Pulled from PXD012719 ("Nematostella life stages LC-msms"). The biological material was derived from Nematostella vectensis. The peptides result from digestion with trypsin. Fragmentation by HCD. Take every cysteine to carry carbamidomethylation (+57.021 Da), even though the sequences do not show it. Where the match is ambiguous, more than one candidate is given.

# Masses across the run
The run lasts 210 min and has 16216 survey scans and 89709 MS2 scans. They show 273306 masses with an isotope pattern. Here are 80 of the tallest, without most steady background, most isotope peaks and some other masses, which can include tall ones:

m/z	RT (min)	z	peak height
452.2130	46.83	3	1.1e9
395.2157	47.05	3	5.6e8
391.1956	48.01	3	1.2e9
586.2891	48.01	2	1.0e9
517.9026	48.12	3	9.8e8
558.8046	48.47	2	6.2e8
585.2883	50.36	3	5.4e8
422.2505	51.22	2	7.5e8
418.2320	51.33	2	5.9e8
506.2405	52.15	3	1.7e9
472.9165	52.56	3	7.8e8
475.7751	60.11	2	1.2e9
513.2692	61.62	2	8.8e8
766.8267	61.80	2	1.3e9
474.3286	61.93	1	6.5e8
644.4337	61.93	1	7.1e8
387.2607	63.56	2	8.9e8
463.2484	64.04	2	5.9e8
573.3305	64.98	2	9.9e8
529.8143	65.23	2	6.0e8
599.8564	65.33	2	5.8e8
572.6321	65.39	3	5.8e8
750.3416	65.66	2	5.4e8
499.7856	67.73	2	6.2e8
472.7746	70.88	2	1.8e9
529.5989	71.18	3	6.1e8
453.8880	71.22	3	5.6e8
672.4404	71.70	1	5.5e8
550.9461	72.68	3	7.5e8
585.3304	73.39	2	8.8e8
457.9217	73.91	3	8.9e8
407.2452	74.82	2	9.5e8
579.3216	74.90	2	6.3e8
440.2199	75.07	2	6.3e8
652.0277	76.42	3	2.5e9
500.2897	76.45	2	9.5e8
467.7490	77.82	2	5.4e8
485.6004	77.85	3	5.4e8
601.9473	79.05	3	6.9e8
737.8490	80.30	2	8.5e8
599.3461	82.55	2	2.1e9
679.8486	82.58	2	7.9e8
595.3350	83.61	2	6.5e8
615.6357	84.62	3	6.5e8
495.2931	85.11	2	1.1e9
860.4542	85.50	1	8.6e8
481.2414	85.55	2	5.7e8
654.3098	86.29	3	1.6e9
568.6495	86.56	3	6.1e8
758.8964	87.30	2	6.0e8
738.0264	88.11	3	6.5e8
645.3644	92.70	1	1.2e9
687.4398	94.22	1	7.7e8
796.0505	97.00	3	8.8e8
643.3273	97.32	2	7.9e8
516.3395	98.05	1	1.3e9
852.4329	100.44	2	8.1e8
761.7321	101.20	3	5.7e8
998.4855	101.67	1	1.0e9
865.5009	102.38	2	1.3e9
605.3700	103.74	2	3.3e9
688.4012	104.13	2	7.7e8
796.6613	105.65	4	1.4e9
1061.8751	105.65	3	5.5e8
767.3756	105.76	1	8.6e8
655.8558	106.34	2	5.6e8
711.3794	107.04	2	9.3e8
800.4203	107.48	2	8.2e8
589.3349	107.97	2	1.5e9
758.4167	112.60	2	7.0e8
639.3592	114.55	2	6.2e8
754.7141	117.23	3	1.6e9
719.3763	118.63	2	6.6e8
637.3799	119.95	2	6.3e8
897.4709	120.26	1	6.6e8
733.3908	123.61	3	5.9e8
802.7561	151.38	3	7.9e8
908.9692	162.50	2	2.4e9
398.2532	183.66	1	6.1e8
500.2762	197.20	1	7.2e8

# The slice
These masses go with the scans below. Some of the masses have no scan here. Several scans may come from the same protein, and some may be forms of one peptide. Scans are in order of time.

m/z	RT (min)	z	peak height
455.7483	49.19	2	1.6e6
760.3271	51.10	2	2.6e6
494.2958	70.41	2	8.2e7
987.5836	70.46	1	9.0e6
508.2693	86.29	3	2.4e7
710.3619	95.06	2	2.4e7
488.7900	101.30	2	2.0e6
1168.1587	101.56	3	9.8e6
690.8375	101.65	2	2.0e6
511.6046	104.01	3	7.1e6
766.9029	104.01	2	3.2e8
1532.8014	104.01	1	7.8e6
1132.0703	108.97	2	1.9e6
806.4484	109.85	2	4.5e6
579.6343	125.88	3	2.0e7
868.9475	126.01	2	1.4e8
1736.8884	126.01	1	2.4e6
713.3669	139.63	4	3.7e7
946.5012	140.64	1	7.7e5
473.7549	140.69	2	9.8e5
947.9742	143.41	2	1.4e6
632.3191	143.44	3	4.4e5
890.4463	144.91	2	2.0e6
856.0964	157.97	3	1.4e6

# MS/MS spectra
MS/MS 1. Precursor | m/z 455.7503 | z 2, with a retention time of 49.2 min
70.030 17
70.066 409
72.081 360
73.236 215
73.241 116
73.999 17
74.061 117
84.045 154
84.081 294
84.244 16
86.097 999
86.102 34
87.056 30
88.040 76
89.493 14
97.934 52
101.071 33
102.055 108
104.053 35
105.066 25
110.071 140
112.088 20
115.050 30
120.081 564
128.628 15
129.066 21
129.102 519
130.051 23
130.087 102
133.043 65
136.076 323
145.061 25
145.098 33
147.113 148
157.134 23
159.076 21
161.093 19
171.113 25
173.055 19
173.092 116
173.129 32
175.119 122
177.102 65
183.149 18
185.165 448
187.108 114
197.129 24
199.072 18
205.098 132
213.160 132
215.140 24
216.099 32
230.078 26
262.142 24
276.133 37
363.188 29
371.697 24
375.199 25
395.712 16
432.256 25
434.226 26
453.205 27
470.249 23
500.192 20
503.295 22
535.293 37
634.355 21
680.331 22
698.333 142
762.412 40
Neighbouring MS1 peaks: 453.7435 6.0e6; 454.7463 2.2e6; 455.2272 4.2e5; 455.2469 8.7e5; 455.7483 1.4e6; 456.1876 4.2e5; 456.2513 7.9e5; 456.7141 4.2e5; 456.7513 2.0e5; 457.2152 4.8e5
Identified fragments: [(147.11, "y1 +K"), (262.14, "y2 +D"), (363.19, "y3 +T"), (434.23, "y4 +A"), (698.33, "y6 +YT"), (213.16, "b2 +LV"), (129.10, "y1-H2O"), (130.09, "y1-NH3"), (680.33, "y6-H2O"), (185.17, "a2"), (72.08, "immonium V"), (74.06, "immonium T"), (84.08, "immonium K-NH3"), (86.10, "immonium L/I"), (88.04, "immonium D"), (136.08, "immonium Y")]
Peptide call: LVYTATDK (0.65)

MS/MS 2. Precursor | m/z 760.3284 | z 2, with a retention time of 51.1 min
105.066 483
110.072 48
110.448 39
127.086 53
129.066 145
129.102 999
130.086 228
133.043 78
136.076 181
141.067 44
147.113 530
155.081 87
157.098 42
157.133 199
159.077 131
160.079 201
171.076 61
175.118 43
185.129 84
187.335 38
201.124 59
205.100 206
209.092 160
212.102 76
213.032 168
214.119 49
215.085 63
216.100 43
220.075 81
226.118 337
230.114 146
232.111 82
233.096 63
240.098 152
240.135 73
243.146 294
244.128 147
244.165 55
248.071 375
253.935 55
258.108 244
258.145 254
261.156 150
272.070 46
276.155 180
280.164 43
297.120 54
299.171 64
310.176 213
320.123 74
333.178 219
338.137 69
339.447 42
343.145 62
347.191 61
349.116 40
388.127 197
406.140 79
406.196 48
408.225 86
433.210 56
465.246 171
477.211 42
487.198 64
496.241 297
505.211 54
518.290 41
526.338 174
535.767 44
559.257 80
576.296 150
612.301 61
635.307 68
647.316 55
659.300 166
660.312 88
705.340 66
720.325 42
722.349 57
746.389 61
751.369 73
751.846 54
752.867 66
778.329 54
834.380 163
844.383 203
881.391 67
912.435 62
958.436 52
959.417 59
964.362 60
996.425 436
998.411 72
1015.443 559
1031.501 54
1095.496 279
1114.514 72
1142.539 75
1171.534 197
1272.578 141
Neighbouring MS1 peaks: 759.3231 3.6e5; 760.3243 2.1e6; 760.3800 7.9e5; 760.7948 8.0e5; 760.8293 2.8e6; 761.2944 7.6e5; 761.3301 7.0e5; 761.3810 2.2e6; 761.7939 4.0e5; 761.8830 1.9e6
Identified fragments: [(147.11, "y1 +K"), (276.16, "y2 +E"), (333.18, "y3 +G"), (496.24, "y4 +Y"), (659.30, "y5 +Y"), (844.38, "y7 +GQ"), (958.44, "y8 +N"), (1015.44, "y9 +G"), (1114.51, "y10 +V"), (1171.53, "y11 +G"), (1272.58, "y12 +T"), (248.07, "b2 +SC"), (349.12, "b3 +T"), (406.14, "b4 +G"), (505.21, "b5 +V"), (129.10, "y1-H2O"), (130.09, "y1-NH3"), (258.15, "y2-H2O"), (998.41, "y9-NH3"), (388.13, "b4-H2O"), (487.20, "b5-H2O"), (220.08, "a2"), (477.21, "a5"), (214.12, "int GVG"), (133.04, "immonium C(cam)"), (136.08, "immonium Y")]
Peptide call: SCTGVGNGQYYGEK (0.99)

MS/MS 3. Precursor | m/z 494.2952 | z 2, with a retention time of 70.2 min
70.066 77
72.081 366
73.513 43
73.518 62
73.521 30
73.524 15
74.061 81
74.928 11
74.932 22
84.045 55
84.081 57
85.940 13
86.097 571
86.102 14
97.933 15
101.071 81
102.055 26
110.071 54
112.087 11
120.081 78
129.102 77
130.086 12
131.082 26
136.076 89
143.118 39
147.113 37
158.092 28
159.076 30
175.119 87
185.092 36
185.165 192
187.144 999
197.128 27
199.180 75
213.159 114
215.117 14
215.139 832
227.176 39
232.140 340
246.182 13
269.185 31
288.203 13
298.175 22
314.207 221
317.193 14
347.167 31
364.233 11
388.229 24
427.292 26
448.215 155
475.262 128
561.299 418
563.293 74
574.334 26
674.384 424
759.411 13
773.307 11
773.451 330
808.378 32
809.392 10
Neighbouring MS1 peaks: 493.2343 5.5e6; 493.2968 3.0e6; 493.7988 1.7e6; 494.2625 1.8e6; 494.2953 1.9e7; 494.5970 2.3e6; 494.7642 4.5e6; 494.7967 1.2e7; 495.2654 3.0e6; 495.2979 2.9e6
Identified fragments: [(175.12, "y1 +R"), (232.14, "y2 +G"), (347.17, "y3 +D"), (448.22, "y4 +T"), (561.30, "y5 +I"), (674.38, "y6 +I"), (773.45, "y7 +V"), (215.14, "b2 +TL"), (314.21, "b3 +V"), (427.29, "b4 +I"), (158.09, "y1-NH3"), (215.12, "y2-NH3"), (197.13, "b2-H2O"), (74.06, "a1"), (187.14, "a2"), (185.17, "int LV-CO"), (199.18, "int II-CO"), (213.16, "int LV"), (227.18, "int II"), (72.08, "immonium V"), (86.10, "immonium L/I"), (112.09, "immonium R-NH3")]
Peptide call: TLVIITDGR (0.99)

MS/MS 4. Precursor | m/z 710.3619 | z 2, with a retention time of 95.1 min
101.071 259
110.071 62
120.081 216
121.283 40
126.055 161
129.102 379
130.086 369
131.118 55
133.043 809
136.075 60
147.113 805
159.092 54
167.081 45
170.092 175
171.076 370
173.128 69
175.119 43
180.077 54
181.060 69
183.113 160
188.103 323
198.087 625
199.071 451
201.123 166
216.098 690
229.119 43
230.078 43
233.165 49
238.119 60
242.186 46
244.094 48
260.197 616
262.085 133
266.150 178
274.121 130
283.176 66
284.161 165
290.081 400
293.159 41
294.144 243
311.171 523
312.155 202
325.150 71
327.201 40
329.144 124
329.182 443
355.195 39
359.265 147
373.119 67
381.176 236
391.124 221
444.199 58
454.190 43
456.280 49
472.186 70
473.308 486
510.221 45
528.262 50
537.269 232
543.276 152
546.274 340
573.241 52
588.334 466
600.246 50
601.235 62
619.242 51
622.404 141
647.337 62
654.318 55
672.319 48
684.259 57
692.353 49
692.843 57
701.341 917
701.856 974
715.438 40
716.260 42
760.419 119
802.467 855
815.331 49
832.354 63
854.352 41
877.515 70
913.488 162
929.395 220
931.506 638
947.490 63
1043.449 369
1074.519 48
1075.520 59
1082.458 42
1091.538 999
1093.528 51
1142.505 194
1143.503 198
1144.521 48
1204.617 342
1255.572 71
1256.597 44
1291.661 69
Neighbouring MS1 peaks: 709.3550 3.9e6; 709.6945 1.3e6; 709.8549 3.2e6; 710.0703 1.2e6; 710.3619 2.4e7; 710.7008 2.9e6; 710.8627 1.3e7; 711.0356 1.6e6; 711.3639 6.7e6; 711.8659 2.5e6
Identified fragments: [(147.11, "y1 +K"), (260.20, "y2 +I"), (359.27, "y3 +V"), (473.31, "y4 +N"), (588.33, "y5 +D"), (802.47, "y7 +TL"), (931.51, "y8 +E"), (1091.54, "y9 +C"), (546.27, "y9^2"), (1204.62, "y10 +I"), (1291.66, "y11 +S"), (216.10, "b2 +QS"), (329.18, "b3 +I"), (129.10, "y1-H2O"), (130.09, "y1-NH3"), (242.19, "y2-H2O"), (456.28, "y4-NH3"), (1074.52, "y9-NH3"), (537.27, "y9-H2O^2"), (198.09, "b2-H2O"), (199.07, "b2-NH3"), (311.17, "b3-H2O"), (312.16, "b3-NH3"), (472.19, "b4-NH3"), (600.25, "b5-H2O"), (929.40, "b8-H2O"), (1043.45, "b9-H2O"), (1142.51, "b10-H2O"), (1143.50, "b10-NH3"), (101.07, "a1"), (188.10, "a2"), (173.13, "int SI-CO"), (183.11, "int SI-H2O"), (201.12, "int SI"), (229.12, "int LD"), (230.08, "int DN"), (262.09, "int CE-CO"), (274.12, "int IC"), (290.08, "int CE"), (327.20, "int NVI"), (329.14, "int DNV"), (133.04, "immonium C(cam)"), (1075.52, "y9-NH3 isotope")]
Peptide call: QSICETLDNVIK (0.99)

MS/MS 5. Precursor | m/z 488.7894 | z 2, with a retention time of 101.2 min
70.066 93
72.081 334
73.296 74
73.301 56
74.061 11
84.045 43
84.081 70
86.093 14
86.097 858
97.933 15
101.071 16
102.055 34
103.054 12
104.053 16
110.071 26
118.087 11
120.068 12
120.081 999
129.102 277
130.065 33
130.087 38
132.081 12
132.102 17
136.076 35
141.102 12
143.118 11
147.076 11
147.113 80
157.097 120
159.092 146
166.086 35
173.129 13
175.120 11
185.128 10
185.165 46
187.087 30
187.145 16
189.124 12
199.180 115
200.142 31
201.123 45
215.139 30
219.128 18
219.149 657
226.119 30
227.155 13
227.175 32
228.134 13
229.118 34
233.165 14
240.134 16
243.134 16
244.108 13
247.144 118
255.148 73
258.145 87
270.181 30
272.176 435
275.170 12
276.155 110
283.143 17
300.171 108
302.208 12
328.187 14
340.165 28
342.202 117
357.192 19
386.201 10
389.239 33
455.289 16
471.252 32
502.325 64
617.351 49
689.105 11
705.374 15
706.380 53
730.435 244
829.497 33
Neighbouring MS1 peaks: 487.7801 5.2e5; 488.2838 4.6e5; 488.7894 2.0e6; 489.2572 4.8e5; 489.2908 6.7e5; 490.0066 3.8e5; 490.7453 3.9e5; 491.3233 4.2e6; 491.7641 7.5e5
Identified fragments: [(147.11, "y1 +K"), (276.16, "y2 +E"), (389.24, "y3 +I"), (502.33, "y4 +L"), (617.35, "y5 +D"), (730.44, "y6 +L"), (829.50, "y7 +V"), (247.14, "b2 +FV"), (129.10, "y1-H2O"), (130.09, "y1-NH3"), (258.15, "y2-H2O"), (300.17, "y5-H2O^2"), (219.15, "a2"), (199.18, "int LI-CO"), (201.12, "int LD-CO"), (215.14, "int IE-CO"), (227.18, "int LI"), (229.12, "int LD"), (243.13, "int IE"), (328.19, "int VLD"), (342.20, "int LDL"), (455.29, "int LDLI"), (72.08, "immonium V"), (84.05, "immonium E-H2O"), (84.08, "immonium K-NH3"), (86.10, "immonium L/I"), (102.06, "immonium E"), (120.08, "immonium F")]
Peptide call: FVLDLIEK (0.99)

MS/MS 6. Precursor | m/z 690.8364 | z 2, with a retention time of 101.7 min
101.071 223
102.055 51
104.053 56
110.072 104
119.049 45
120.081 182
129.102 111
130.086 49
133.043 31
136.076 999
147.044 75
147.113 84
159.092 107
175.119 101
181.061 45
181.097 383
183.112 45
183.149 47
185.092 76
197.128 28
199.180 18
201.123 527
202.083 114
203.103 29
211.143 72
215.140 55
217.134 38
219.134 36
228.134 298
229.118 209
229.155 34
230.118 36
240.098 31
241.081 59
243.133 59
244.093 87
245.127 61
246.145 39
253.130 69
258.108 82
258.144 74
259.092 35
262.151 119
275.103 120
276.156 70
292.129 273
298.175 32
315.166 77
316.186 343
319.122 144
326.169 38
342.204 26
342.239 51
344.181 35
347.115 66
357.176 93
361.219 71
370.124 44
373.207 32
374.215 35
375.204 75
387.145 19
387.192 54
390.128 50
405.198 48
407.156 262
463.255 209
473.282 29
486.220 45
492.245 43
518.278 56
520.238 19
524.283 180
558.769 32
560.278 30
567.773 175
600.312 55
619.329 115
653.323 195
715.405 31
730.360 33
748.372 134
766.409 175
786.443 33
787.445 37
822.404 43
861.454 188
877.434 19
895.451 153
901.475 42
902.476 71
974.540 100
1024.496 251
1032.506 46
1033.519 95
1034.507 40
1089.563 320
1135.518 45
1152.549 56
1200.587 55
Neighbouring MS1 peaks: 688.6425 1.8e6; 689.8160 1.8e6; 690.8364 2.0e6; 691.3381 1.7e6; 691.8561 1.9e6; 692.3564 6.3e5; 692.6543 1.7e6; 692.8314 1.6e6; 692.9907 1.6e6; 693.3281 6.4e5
Identified fragments: [(175.12, "y1 +R"), (262.15, "y2 +S"), (361.22, "y3 +V"), (524.28, "y4 +Y"), (653.32, "y5 +E"), (766.41, "y6 +L"), (895.45, "y7 +E"), (1024.50, "y8 +E"), (1152.55, "y9 +Q"), (229.12, "b2 +DL"), (357.18, "b3 +Q"), (486.22, "b4 +E"), (245.13, "y2-NH3"), (877.43, "y7-H2O"), (1135.52, "y9-NH3"), (567.77, "y9-H2O^2"), (201.12, "a2"), (101.07, "immonium Q"), (102.06, "immonium E"), (136.08, "immonium Y")]
Peptide call: DLQEELEYVSR (0.99)

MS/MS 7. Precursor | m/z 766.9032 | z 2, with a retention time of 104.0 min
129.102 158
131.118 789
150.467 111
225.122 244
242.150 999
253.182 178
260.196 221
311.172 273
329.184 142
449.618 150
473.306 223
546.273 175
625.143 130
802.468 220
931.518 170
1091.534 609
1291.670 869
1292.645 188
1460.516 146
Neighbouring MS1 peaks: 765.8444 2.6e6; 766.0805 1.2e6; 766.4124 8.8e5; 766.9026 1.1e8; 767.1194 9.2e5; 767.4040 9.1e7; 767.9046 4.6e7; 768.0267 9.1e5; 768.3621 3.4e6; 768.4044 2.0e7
Against scan 4, this peptide measures about 113.08 Da heavier. Recurring here: that scan's y2, y4, y7, y8, y9, y9^2 and y11. Shifted by that mass: that scan's b2 to 329.18 (b3 here).
Identified fragments: [(260.20, "y2 +IK"), (473.31, "y4 +NV"), (802.47, "y7 +TLD"), (931.52, "y8 +E"), (1091.53, "y9 +C"), (546.27, "y9^2"), (1291.67, "y11 +SI"), (242.15, "b2 +LQ"), (329.18, "b3 +S"), (129.10, "y1-H2O"), (225.12, "b2-NH3"), (311.17, "b3-H2O")]
Peptide call: LQSICETLDNVIK (0.99)

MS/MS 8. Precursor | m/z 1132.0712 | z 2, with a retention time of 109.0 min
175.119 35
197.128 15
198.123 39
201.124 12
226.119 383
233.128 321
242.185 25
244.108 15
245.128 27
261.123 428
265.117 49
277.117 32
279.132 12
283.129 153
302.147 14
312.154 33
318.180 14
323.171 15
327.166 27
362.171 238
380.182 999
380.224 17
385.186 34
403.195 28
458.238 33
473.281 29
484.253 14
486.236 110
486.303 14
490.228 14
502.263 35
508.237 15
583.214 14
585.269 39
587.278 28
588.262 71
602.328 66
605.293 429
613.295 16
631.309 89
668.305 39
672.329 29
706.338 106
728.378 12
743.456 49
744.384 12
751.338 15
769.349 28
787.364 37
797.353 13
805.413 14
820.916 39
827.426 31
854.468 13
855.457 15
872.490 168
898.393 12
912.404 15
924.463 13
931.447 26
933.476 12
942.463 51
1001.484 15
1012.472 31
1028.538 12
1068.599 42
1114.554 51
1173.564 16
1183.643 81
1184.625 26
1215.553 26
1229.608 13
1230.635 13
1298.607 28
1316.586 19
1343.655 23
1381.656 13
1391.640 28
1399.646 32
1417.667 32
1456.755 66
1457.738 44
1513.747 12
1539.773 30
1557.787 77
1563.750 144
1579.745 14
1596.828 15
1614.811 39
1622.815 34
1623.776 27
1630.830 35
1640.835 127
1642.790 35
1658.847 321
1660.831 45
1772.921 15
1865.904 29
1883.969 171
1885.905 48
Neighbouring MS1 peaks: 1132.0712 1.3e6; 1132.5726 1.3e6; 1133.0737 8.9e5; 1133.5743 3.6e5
Identified fragments: [(283.13, "y2 +YT"), (380.18, "y3 +P"), (508.24, "y4 +Q"), (605.29, "y5 +P"), (706.34, "y6 +T"), (1391.64, "y12"), (242.19, "b2 +KL"), (486.30, "b4 +PF"), (743.46, "b7 +GTV"), (872.49, "b8 +E"), (1068.60, "b10 +PV"), (1183.64, "b11 +D"), (1343.66, "b12 +C"), (672.33, "b12^2"), (1456.76, "b13 +L"), (1557.79, "b14 +T"), (1658.85, "b15 +T"), (1883.97, "b17 +PQ"), (265.12, "y2-H2O"), (362.17, "y3-H2O"), (490.23, "y4-H2O"), (587.28, "y5-H2O"), (588.26, "y5-NH3"), (854.47, "b8-H2O"), (855.46, "b8-NH3"), (1539.77, "b14-H2O"), (1640.84, "b15-H2O"), (820.92, "b15-H2O^2"), (933.48, "b17-H2O^2"), (197.13, "int PV"), (198.12, "int PQ-CO"), (201.12, "int TV"), (226.12, "int PQ"), (233.13, "int PY-CO"), (245.13, "int PF"), (261.12, "int PY"), (302.15, "int PFG"), (312.15, "int PVD"), (323.17, "int PQP"), (327.17, "int TPQ"), (403.20, "int PFGT"), (486.24, "int PQPY"), (502.26, "int PFGTV"), (585.27, "int PVDCL"), (631.31, "int PFGTVE")]
Peptide call: KLPFGTVEPVDCLTTPQPYT (0.99)

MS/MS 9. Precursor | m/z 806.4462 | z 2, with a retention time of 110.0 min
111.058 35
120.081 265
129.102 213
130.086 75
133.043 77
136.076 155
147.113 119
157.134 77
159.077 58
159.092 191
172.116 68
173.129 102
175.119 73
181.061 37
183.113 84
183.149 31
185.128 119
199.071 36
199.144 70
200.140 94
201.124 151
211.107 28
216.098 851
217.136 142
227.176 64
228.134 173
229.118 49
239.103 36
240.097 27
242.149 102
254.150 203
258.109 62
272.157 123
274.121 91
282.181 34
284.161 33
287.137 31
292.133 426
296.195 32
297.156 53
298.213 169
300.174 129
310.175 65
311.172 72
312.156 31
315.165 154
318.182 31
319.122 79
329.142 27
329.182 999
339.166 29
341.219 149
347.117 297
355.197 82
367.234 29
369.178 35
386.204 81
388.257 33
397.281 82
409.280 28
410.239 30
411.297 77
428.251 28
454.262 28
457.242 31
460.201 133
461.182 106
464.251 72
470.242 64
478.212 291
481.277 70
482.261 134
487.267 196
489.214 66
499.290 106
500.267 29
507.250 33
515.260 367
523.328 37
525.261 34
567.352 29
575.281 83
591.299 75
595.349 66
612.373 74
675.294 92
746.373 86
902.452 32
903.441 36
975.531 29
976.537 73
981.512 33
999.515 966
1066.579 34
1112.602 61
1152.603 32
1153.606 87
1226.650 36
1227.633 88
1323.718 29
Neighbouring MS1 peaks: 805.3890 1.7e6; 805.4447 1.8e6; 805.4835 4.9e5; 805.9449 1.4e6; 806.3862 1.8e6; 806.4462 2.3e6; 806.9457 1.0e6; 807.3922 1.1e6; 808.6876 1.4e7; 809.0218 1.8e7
Identified fragments: [(147.11, "y1 +K"), (310.18, "y2 +Y"), (457.24, "y3 +F"), (746.37, "y6 +TST"), (902.45, "y8 +GV"), (999.52, "y9 +P"), (500.27, "y9^2"), (1112.60, "y10 +I"), (1226.65, "y11 +N"), (185.13, "b2 +LA"), (272.16, "b3 +S"), (499.29, "b5 +LN"), (612.37, "b6 +I"), (129.10, "y1-H2O"), (130.09, "y1-NH3"), (981.51, "y9-H2O"), (254.15, "b3-H2O"), (367.23, "b4-H2O"), (481.28, "b5-H2O"), (482.26, "b5-NH3"), (595.35, "b6-NH3"), (157.13, "a2"), (297.16, "int SLN-H2O"), (315.17, "int SLN"), (341.22, "int LNI"), (355.20, "int PGVT"), (386.20, "int ASLN"), (428.25, "int SLNI"), (120.08, "immonium F"), (136.08, "immonium Y")]
Peptide call: LASLNIPGVTSTFYK at M+1 (0.99)

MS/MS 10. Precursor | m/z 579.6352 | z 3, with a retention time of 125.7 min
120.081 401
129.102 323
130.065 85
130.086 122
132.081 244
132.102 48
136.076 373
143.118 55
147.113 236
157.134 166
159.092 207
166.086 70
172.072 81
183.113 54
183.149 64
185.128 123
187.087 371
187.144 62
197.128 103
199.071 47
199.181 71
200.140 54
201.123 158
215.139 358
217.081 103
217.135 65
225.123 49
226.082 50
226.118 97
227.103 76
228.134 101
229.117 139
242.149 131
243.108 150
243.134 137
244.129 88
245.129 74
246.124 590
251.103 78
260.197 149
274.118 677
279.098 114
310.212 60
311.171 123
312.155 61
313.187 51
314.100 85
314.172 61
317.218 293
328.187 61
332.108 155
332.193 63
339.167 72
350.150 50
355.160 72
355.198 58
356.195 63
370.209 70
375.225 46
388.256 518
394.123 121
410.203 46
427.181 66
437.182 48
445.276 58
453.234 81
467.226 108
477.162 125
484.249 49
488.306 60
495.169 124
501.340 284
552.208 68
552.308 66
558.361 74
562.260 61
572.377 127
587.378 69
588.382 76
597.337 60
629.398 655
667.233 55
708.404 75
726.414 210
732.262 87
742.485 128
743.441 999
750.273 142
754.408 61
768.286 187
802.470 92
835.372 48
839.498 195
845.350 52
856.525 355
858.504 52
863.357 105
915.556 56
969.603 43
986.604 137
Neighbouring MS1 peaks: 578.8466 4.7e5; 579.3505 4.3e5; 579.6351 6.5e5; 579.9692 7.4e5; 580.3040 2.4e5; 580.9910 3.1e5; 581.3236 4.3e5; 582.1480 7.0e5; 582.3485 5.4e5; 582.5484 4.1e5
Identified fragments: [(147.11, "y1 +K"), (260.20, "y2 +I"), (317.22, "y3 +G"), (388.26, "y4 +A"), (501.34, "y5 +I"), (572.38, "y6 +A"), (629.40, "y7 +G"), (743.44, "y8 +N"), (856.53, "y9 +L"), (969.60, "y10 +L"), (274.12, "b2 +SW"), (437.18, "b3 +Y"), (552.21, "b4 +D"), (667.23, "b5 +D"), (768.29, "b6 +T"), (129.10, "y1-H2O"), (130.09, "y1-NH3"), (726.41, "y8-NH3"), (839.50, "y9-NH3"), (750.27, "b6-H2O"), (863.36, "b7-H2O"), (246.12, "a2"), (157.13, "int AI-CO"), (172.07, "int NG"), (185.13, "int AI"), (187.14, "int TL-CO"), (197.13, "int TL-H2O"), (199.07, "int DT-H2O"), (200.14, "int LN-CO"), (215.14, "int TL"), (217.08, "int DT"), (228.13, "int LN"), (242.15, "int GAI"), (243.11, "int NGA"), (251.10, "int YD-CO"), (279.10, "int YD"), (313.19, "int GAIA"), (314.10, "int DDT-H2O"), (332.11, "int DDT"), (350.15, "int WY"), (356.20, "int LNGA"), (394.12, "int YDD"), (495.17, "int YDDT"), (136.08, "immonium Y"), (159.09, "immonium W")]
Peptide call: SWYDDTLLNGAIAGIK (0.99)

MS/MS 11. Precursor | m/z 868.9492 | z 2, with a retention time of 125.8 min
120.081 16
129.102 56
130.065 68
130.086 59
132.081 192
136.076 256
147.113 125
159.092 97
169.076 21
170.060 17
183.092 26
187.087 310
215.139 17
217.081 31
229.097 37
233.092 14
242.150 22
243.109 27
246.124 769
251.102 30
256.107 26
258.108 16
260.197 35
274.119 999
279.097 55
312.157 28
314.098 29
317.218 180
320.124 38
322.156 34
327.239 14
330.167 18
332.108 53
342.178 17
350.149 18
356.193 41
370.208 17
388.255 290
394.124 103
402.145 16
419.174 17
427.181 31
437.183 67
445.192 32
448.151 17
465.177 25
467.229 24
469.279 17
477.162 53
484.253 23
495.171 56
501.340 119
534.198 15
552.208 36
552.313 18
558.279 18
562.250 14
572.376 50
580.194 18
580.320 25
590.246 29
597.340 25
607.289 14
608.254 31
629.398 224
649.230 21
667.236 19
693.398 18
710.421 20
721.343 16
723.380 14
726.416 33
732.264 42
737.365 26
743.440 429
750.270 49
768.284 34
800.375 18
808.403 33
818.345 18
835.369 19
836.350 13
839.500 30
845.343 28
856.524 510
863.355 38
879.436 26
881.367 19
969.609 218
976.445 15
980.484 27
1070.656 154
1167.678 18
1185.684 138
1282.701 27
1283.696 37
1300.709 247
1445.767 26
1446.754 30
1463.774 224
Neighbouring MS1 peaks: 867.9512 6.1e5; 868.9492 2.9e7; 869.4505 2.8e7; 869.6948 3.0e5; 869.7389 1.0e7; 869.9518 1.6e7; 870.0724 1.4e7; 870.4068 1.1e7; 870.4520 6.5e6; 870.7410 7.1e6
The same neutral mass as scan 10, at another charge and at about the same time. Recurring here: that scan's y3, y4, y5, y6, y7, y8, y9 and y10.
Identified fragments: [(147.11, "y1 +K"), (260.20, "y2 +I"), (317.22, "y3 +G"), (388.26, "y4 +A"), (501.34, "y5 +I"), (572.38, "y6 +A"), (629.40, "y7 +G"), (743.44, "y8 +N"), (856.52, "y9 +L"), (969.61, "y10 +L"), (1070.66, "y11 +T"), (1185.68, "y12 +D"), (1300.71, "y13 +D"), (1463.77, "y14 +Y"), (274.12, "b2 +SW"), (437.18, "b3 +Y"), (552.21, "b4 +D"), (667.24, "b5 +D"), (768.28, "b6 +T"), (881.37, "b7 +L"), (129.10, "y1-H2O"), (130.09, "y1-NH3"), (726.42, "y8-NH3"), (839.50, "y9-NH3"), (1167.68, "y12-H2O"), (1282.70, "y13-H2O"), (1445.77, "y14-H2O"), (1446.75, "y14-NH3"), (723.38, "y14-H2O^2"), (256.11, "b2-H2O"), (419.17, "b3-H2O"), (534.20, "b4-H2O"), (649.23, "b5-H2O"), (750.27, "b6-H2O"), (863.36, "b7-H2O"), (976.45, "b8-H2O"), (246.12, "a2"), (215.14, "int TL"), (217.08, "int DT"), (242.15, "int GAI"), (243.11, "int NGA"), (251.10, "int YD-CO"), (279.10, "int YD"), (312.16, "int DTL-H2O"), (314.10, "int DDT-H2O"), (322.16, "int WY-CO"), (330.17, "int DTL"), (332.11, "int DDT"), (350.15, "int WY"), (356.19, "int LNGA"), (394.12, "int YDD"), (445.19, "int DDTL"), (465.18, "int WYD"), (495.17, "int YDDT"), (136.08, "immonium Y"), (159.09, "immonium W"), (1283.70, "y13-H2O isotope")]
Peptide call: SWYDDTLLNGAIAGIK (0.99)
Another precursor seems to contribute: LCYVALDFEQEMQTAASSSSIEK [z=3] - b5 607.29, y7 737.37, y8 808.40, y9 879.44, y10 980.48

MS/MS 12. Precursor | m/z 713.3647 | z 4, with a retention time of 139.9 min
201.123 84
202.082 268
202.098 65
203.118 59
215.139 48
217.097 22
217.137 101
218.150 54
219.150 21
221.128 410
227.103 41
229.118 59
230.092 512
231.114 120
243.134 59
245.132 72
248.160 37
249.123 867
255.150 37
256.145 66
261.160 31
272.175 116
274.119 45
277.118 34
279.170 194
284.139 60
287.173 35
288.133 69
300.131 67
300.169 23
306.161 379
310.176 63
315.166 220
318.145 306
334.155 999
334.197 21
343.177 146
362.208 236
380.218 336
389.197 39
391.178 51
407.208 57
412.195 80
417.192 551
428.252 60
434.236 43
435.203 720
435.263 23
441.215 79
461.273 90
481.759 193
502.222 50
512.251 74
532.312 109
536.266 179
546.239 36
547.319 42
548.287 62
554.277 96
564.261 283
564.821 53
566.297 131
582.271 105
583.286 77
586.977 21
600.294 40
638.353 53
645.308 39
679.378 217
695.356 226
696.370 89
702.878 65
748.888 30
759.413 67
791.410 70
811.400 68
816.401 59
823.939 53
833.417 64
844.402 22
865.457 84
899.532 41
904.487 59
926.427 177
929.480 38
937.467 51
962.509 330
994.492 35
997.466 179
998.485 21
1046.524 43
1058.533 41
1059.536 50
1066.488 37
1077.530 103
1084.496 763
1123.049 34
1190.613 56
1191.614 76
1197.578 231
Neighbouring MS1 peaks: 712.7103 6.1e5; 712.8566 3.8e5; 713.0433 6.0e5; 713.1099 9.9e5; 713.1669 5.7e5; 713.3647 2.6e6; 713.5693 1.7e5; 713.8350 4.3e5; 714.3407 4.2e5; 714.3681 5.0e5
Identified fragments: [(218.15, "y2 +AK"), (899.53, "y8"), (564.82, "y10^2 +TQ"), (638.35, "y11^2 +F"), (702.88, "y12^2 +E"), (759.41, "y13^2 +L"), (823.94, "y14^2 +E"), (245.13, "b2 +ML"), (645.31, "b5 +VDW"), (201.12, "y2-NH3"), (315.17, "y3-H2O"), (441.22, "b4-H2O"), (217.14, "a2")]
Peptide call: MLVDWLGDGSQELEFTQSILRPDAK at M+2 (0.90)

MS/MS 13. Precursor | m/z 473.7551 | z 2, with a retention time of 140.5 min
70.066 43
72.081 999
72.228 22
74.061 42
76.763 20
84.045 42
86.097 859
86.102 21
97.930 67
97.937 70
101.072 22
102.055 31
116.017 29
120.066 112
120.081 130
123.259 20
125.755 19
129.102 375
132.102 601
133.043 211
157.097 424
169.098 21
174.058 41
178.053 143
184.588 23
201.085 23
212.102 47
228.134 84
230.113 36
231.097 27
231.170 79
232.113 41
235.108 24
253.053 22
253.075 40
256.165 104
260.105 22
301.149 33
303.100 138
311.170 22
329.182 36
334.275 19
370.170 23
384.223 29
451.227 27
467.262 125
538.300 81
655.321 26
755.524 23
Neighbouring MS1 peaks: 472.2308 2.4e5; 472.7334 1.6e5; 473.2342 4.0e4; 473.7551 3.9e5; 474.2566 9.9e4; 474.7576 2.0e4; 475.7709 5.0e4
Identified fragments: [(132.10, "y1 +L"), (231.17, "y2 +V"), (157.10, "b1 +[+43.0058]-L"), (256.17, "b2 +V"), (384.22, "b3 +Q"), (467.26, "b4-H2O"), (538.30, "b5-H2O"), (129.10, "a1"), (212.10, "int QT-H2O"), (228.13, "int VQ"), (230.11, "int QT"), (232.11, "int CV-CO"), (260.11, "int CV"), (301.15, "int QTA"), (311.17, "int VQT-H2O"), (329.18, "int VQT"), (72.08, "immonium V"), (74.06, "immonium T"), (84.05, "immonium Q-NH3"), (86.10, "immonium L/I"), (101.07, "immonium Q"), (133.04, "immonium C(cam)")]
Peptide call: [+43.0058]-LVQTACVL (0.90)

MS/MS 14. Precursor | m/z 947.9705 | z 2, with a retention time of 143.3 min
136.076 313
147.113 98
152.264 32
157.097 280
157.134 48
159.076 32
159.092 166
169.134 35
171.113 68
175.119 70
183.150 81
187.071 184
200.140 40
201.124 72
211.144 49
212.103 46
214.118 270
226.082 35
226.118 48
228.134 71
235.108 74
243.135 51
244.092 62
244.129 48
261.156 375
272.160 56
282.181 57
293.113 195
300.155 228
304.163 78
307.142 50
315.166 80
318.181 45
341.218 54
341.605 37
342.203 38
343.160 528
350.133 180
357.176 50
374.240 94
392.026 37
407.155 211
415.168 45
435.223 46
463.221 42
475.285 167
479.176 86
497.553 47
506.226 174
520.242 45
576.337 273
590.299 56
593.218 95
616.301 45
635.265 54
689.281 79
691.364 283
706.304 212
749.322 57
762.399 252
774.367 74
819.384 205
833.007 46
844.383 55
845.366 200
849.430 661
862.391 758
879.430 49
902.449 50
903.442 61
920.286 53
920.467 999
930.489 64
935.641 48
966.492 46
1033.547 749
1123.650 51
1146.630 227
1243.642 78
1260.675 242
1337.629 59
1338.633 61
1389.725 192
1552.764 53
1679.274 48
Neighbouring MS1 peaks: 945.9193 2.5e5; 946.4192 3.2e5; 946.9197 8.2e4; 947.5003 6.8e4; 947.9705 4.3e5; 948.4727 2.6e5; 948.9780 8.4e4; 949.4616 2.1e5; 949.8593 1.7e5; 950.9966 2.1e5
Identified fragments: [(147.11, "y1 +K"), (261.16, "y2 +N"), (374.24, "y3 +L"), (475.29, "y4 +T"), (576.34, "y5 +T"), (691.36, "y6 +D"), (762.40, "y7 +A"), (849.43, "y8 +S"), (920.47, "y9 +A"), (1033.55, "y10 +L"), (1146.63, "y11 +L"), (1260.68, "y12 +N"), (1389.73, "y13 +E"), (1552.76, "y14 +Y"), (157.10, "b1 +[+43.0058]-L"), (214.12, "b2 +G"), (343.16, "b3 +E"), (506.23, "b4 +Y"), (635.27, "b5 +E"), (862.39, "b7 +NL"), (244.13, "y2-NH3"), (902.45, "y9-H2O"), (903.44, "y9-NH3"), (1243.64, "y12-NH3"), (844.38, "b7-H2O"), (845.37, "b7-NH3"), (315.17, "a3"), (159.08, "int AS"), (187.07, "int GE"), (200.14, "int NL-CO"), (226.08, "int EN-H2O"), (228.13, "int NL"), (244.09, "int EN"), (272.16, "int LAS"), (293.11, "int EY"), (341.22, "int NLL"), (350.13, "int GEY"), (357.18, "int ENL"), (407.16, "int YEN"), (479.18, "int GEYE"), (520.24, "int YENL"), (136.08, "immonium Y")]
Peptide call: [+43.0058]-LGEYENLLASADTTLNK (0.85)

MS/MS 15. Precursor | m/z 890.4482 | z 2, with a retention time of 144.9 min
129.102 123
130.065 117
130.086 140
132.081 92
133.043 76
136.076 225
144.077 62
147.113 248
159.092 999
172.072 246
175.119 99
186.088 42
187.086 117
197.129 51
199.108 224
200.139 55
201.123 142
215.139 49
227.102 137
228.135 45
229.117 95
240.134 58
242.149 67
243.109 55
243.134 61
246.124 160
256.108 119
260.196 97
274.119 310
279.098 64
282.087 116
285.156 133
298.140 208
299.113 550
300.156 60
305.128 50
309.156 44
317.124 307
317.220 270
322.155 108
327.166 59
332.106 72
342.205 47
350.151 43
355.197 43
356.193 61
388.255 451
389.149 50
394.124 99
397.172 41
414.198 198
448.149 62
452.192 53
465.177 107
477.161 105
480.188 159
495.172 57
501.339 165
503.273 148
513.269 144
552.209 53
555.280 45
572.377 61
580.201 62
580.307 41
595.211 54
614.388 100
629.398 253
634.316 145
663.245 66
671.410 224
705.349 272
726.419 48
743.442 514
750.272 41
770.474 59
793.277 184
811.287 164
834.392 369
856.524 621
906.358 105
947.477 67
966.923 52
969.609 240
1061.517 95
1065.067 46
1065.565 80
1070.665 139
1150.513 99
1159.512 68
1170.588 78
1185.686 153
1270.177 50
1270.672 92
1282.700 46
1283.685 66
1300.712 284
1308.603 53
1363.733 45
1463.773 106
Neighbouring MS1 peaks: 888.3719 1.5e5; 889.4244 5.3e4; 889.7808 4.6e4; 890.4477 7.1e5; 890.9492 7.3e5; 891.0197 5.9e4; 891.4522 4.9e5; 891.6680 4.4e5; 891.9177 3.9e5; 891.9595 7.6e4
Relative to scan 11, the neutral mass is about 43.00 Da heavier. Shared peaks include scan 11's y7, y8, y9, y10, y11, y12, y13 and y14. Shifted by that mass: that scan's b2 to 317.12, b3 to 480.19, b4 to 595.21, b6 to 811.29.
Identified fragments: [(147.11, "y1 +K"), (260.20, "y2 +I"), (317.22, "y3 +G"), (388.26, "y4 +A"), (501.34, "y5 +I"), (572.38, "y6 +A"), (629.40, "y7 +G"), (743.44, "y8 +N"), (856.52, "y9 +L"), (969.61, "y10 +L"), (1070.67, "y11 +T"), (1185.69, "y12 +D"), (1300.71, "y13 +D"), (1463.77, "y14 +Y"), (317.12, "b2 +[+43.0058]-SW"), (480.19, "b3 +Y"), (595.21, "b4 +D"), (811.29, "b6 +DT"), (129.10, "y1-H2O"), (130.09, "y1-NH3"), (726.42, "y8-NH3"), (1282.70, "y13-H2O"), (1283.69, "y13-NH3"), (299.11, "b2-H2O"), (793.28, "b6-H2O"), (906.36, "b7-H2O"), (452.19, "a3"), (144.08, "int NG-CO"), (172.07, "int NG"), (197.13, "int TL-H2O"), (200.14, "int LN-CO"), (215.14, "int TL"), (228.14, "int LN"), (242.15, "int GAI"), (243.11, "int NGA"), (279.10, "int YD"), (285.16, "int LNG"), (322.16, "int WY-CO"), (332.11, "int DDT"), (350.15, "int WY"), (356.19, "int LNGA"), (394.12, "int YDD"), (465.18, "int WYD"), (495.17, "int YDDT"), (580.20, "int WYDD"), (136.08, "immonium Y"), (159.09, "immonium W")]
Peptide call: [+43.0058]-SWYDDTLLNGAIAGIK (0.90)

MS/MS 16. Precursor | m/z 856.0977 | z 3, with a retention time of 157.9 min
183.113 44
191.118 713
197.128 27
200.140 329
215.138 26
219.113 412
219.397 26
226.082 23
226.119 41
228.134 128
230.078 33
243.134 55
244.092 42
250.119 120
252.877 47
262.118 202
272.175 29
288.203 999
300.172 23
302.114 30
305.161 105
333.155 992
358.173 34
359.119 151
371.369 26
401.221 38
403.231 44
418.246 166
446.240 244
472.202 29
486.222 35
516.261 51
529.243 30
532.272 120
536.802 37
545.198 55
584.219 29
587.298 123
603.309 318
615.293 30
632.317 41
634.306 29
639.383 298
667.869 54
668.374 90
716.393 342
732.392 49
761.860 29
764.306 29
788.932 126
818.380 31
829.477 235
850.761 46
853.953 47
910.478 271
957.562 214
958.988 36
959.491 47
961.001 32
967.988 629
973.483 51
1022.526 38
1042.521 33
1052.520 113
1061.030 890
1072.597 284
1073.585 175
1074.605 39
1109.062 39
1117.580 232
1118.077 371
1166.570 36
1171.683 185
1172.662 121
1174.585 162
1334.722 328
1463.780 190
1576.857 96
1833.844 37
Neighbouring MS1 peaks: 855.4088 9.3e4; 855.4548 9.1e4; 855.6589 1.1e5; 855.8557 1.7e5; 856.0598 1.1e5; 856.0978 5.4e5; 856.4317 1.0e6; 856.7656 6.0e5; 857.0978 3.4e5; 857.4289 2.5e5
Identified fragments: [(288.20, "y2 +LR"), (403.23, "y3 +D"), (532.27, "y4 +E"), (603.31, "y5 +A"), (716.39, "y6 +L"), (829.48, "y7 +L"), (957.56, "y8 +K"), (1072.60, "y9 +D"), (536.80, "y9^2"), (1334.72, "y11 +YV"), (667.87, "y11^2"), (1463.78, "y12 +E"), (732.39, "y12^2"), (1576.86, "y13 +L"), (788.93, "y13^2"), (910.48, "y15^2 +NE"), (967.99, "y16^2 +D"), (1061.03, "y17^2 +W"), (1117.58, "y18^2 +L"), (1174.59, "y19^2 +N"), (219.11, "b2 +AF"), (333.16, "b3 +N"), (446.24, "b4 +L"), (632.32, "b5 +W"), (958.99, "y16-H2O^2"), (1052.52, "y17-NH3^2"), (1109.06, "y18-NH3^2"), (615.29, "b5-NH3"), (973.48, "b16-H2O^2"), (191.12, "a2"), (305.16, "a3"), (418.25, "a4"), (200.14, "int NL-CO"), (215.14, "int EL-CO"), (226.08, "int NE-H2O"), (228.13, "int NL"), (230.08, "int DN"), (243.13, "int EL"), (244.09, "int NE"), (262.12, "int FN"), (272.18, "int LW-CO"), (300.17, "int LW"), (302.11, "int WD"), (359.12, "int DNE"), (472.20, "int DNEL"), (486.22, "int NELE"), (529.24, "int NLWD"), (545.20, "int WDNE"), (959.49, "y16-H2O^2 isotope"), (1118.08, "y18^2 isotope")]
Peptide call: AFNLWDNELEYVDKLLAEDLR (0.99)

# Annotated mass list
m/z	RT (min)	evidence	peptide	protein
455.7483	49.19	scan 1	LVYTATDK (uncertain)	Sushi, von Willebrand factor type A, EGF and pentraxin domain-containing protein 1-like (A7SNM7), if the peptide is right
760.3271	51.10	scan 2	SCTGVGNGQYYGEK	Sushi, von Willebrand factor type A, EGF and pentraxin domain-containing protein 1-like (A7SNM7)
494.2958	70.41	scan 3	TLVIITDGR	VWFA domain-containing protein (A7S2L7)
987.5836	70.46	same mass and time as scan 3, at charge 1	TLVIITDGR	VWFA domain-containing protein (A7S2L7)
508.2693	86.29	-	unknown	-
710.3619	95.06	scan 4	QSICETLDNVIK	VWFA domain-containing protein (A7S2L7)
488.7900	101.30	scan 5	FVLDLIEK	Protein farnesyltransferase/geranylgeranyltransferase type-1 subunit alpha (A7RH36)
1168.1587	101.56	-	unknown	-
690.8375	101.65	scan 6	DLQEELEYVSR	Protein farnesyltransferase/geranylgeranyltransferase type-1 subunit alpha (A7RH36)
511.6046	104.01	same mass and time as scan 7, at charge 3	LQSICETLDNVIK	VWFA domain-containing protein (A7S2L7)
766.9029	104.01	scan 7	LQSICETLDNVIK	VWFA domain-containing protein (A7S2L7)
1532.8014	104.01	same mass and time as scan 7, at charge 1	LQSICETLDNVIK	VWFA domain-containing protein (A7S2L7)
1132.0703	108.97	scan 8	KLPFGTVEPVDCLTTPQPYT	Sushi, von Willebrand factor type A, EGF and pentraxin domain-containing protein 1-like (A7SNM7)
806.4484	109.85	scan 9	LASLNIPGVTSTFYK at M+1	Sushi, von Willebrand factor type A, EGF and pentraxin domain-containing protein 1-like (A7SNM7)
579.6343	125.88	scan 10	SWYDDTLLNGAIAGIK	VWFA domain-containing protein (A7S2L7)
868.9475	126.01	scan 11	SWYDDTLLNGAIAGIK	VWFA domain-containing protein (A7S2L7)
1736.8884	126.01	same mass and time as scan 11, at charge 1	SWYDDTLLNGAIAGIK	VWFA domain-containing protein (A7S2L7)
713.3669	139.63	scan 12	MLVDWLGDGSQELEFTQSILRPDAK at M+2	Protein farnesyltransferase/geranylgeranyltransferase type-1 subunit alpha (A7RH36)
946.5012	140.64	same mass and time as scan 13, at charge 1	[+43.0058]-LVQTACVL	VWFA domain-containing protein (A7S2L7)
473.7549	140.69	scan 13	[+43.0058]-LVQTACVL	VWFA domain-containing protein (A7S2L7)
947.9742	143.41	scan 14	[+43.0058]-LGEYENLLASADTTLNK	VWFA domain-containing protein (A7S2L7)
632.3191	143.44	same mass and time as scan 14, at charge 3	[+43.0058]-LGEYENLLASADTTLNK	VWFA domain-containing protein (A7S2L7)
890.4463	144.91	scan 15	[+43.0058]-SWYDDTLLNGAIAGIK	VWFA domain-containing protein (A7S2L7)
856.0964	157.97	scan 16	AFNLWDNELEYVDKLLAEDLR	Protein farnesyltransferase/geranylgeranyltransferase type-1 subunit alpha (A7RH36)

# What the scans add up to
- Scans 2, 8 and 9: 3 peptides of Sushi, von Willebrand factor type A, EGF and pentraxin domain-containing protein 1-like (NEMVEDRAFT_v1g125015, A7SNM7). These scans cover residues 176-189, 231-250 and 682-696 of its 1255 residues. Scan 1 may belong here too.
- Scans 3, 4, 7, 10, 11, 13, 14 and 15: 6 peptides of VWFA domain-containing protein (NEMVEDRAFT_v1g242423, A7S2L7). These scans cover residues 315-339 and 361-398 of its 398 residues.
- Scans 5, 6, 12 and 16: 4 peptides of Protein farnesyltransferase/geranylgeranyltransferase type-1 subunit alpha (NEMVEDRAFT_v1g158576, A7RH36). These scans cover residues 97-107, 124-148, 162-182 and 210-217 of its 320 residues.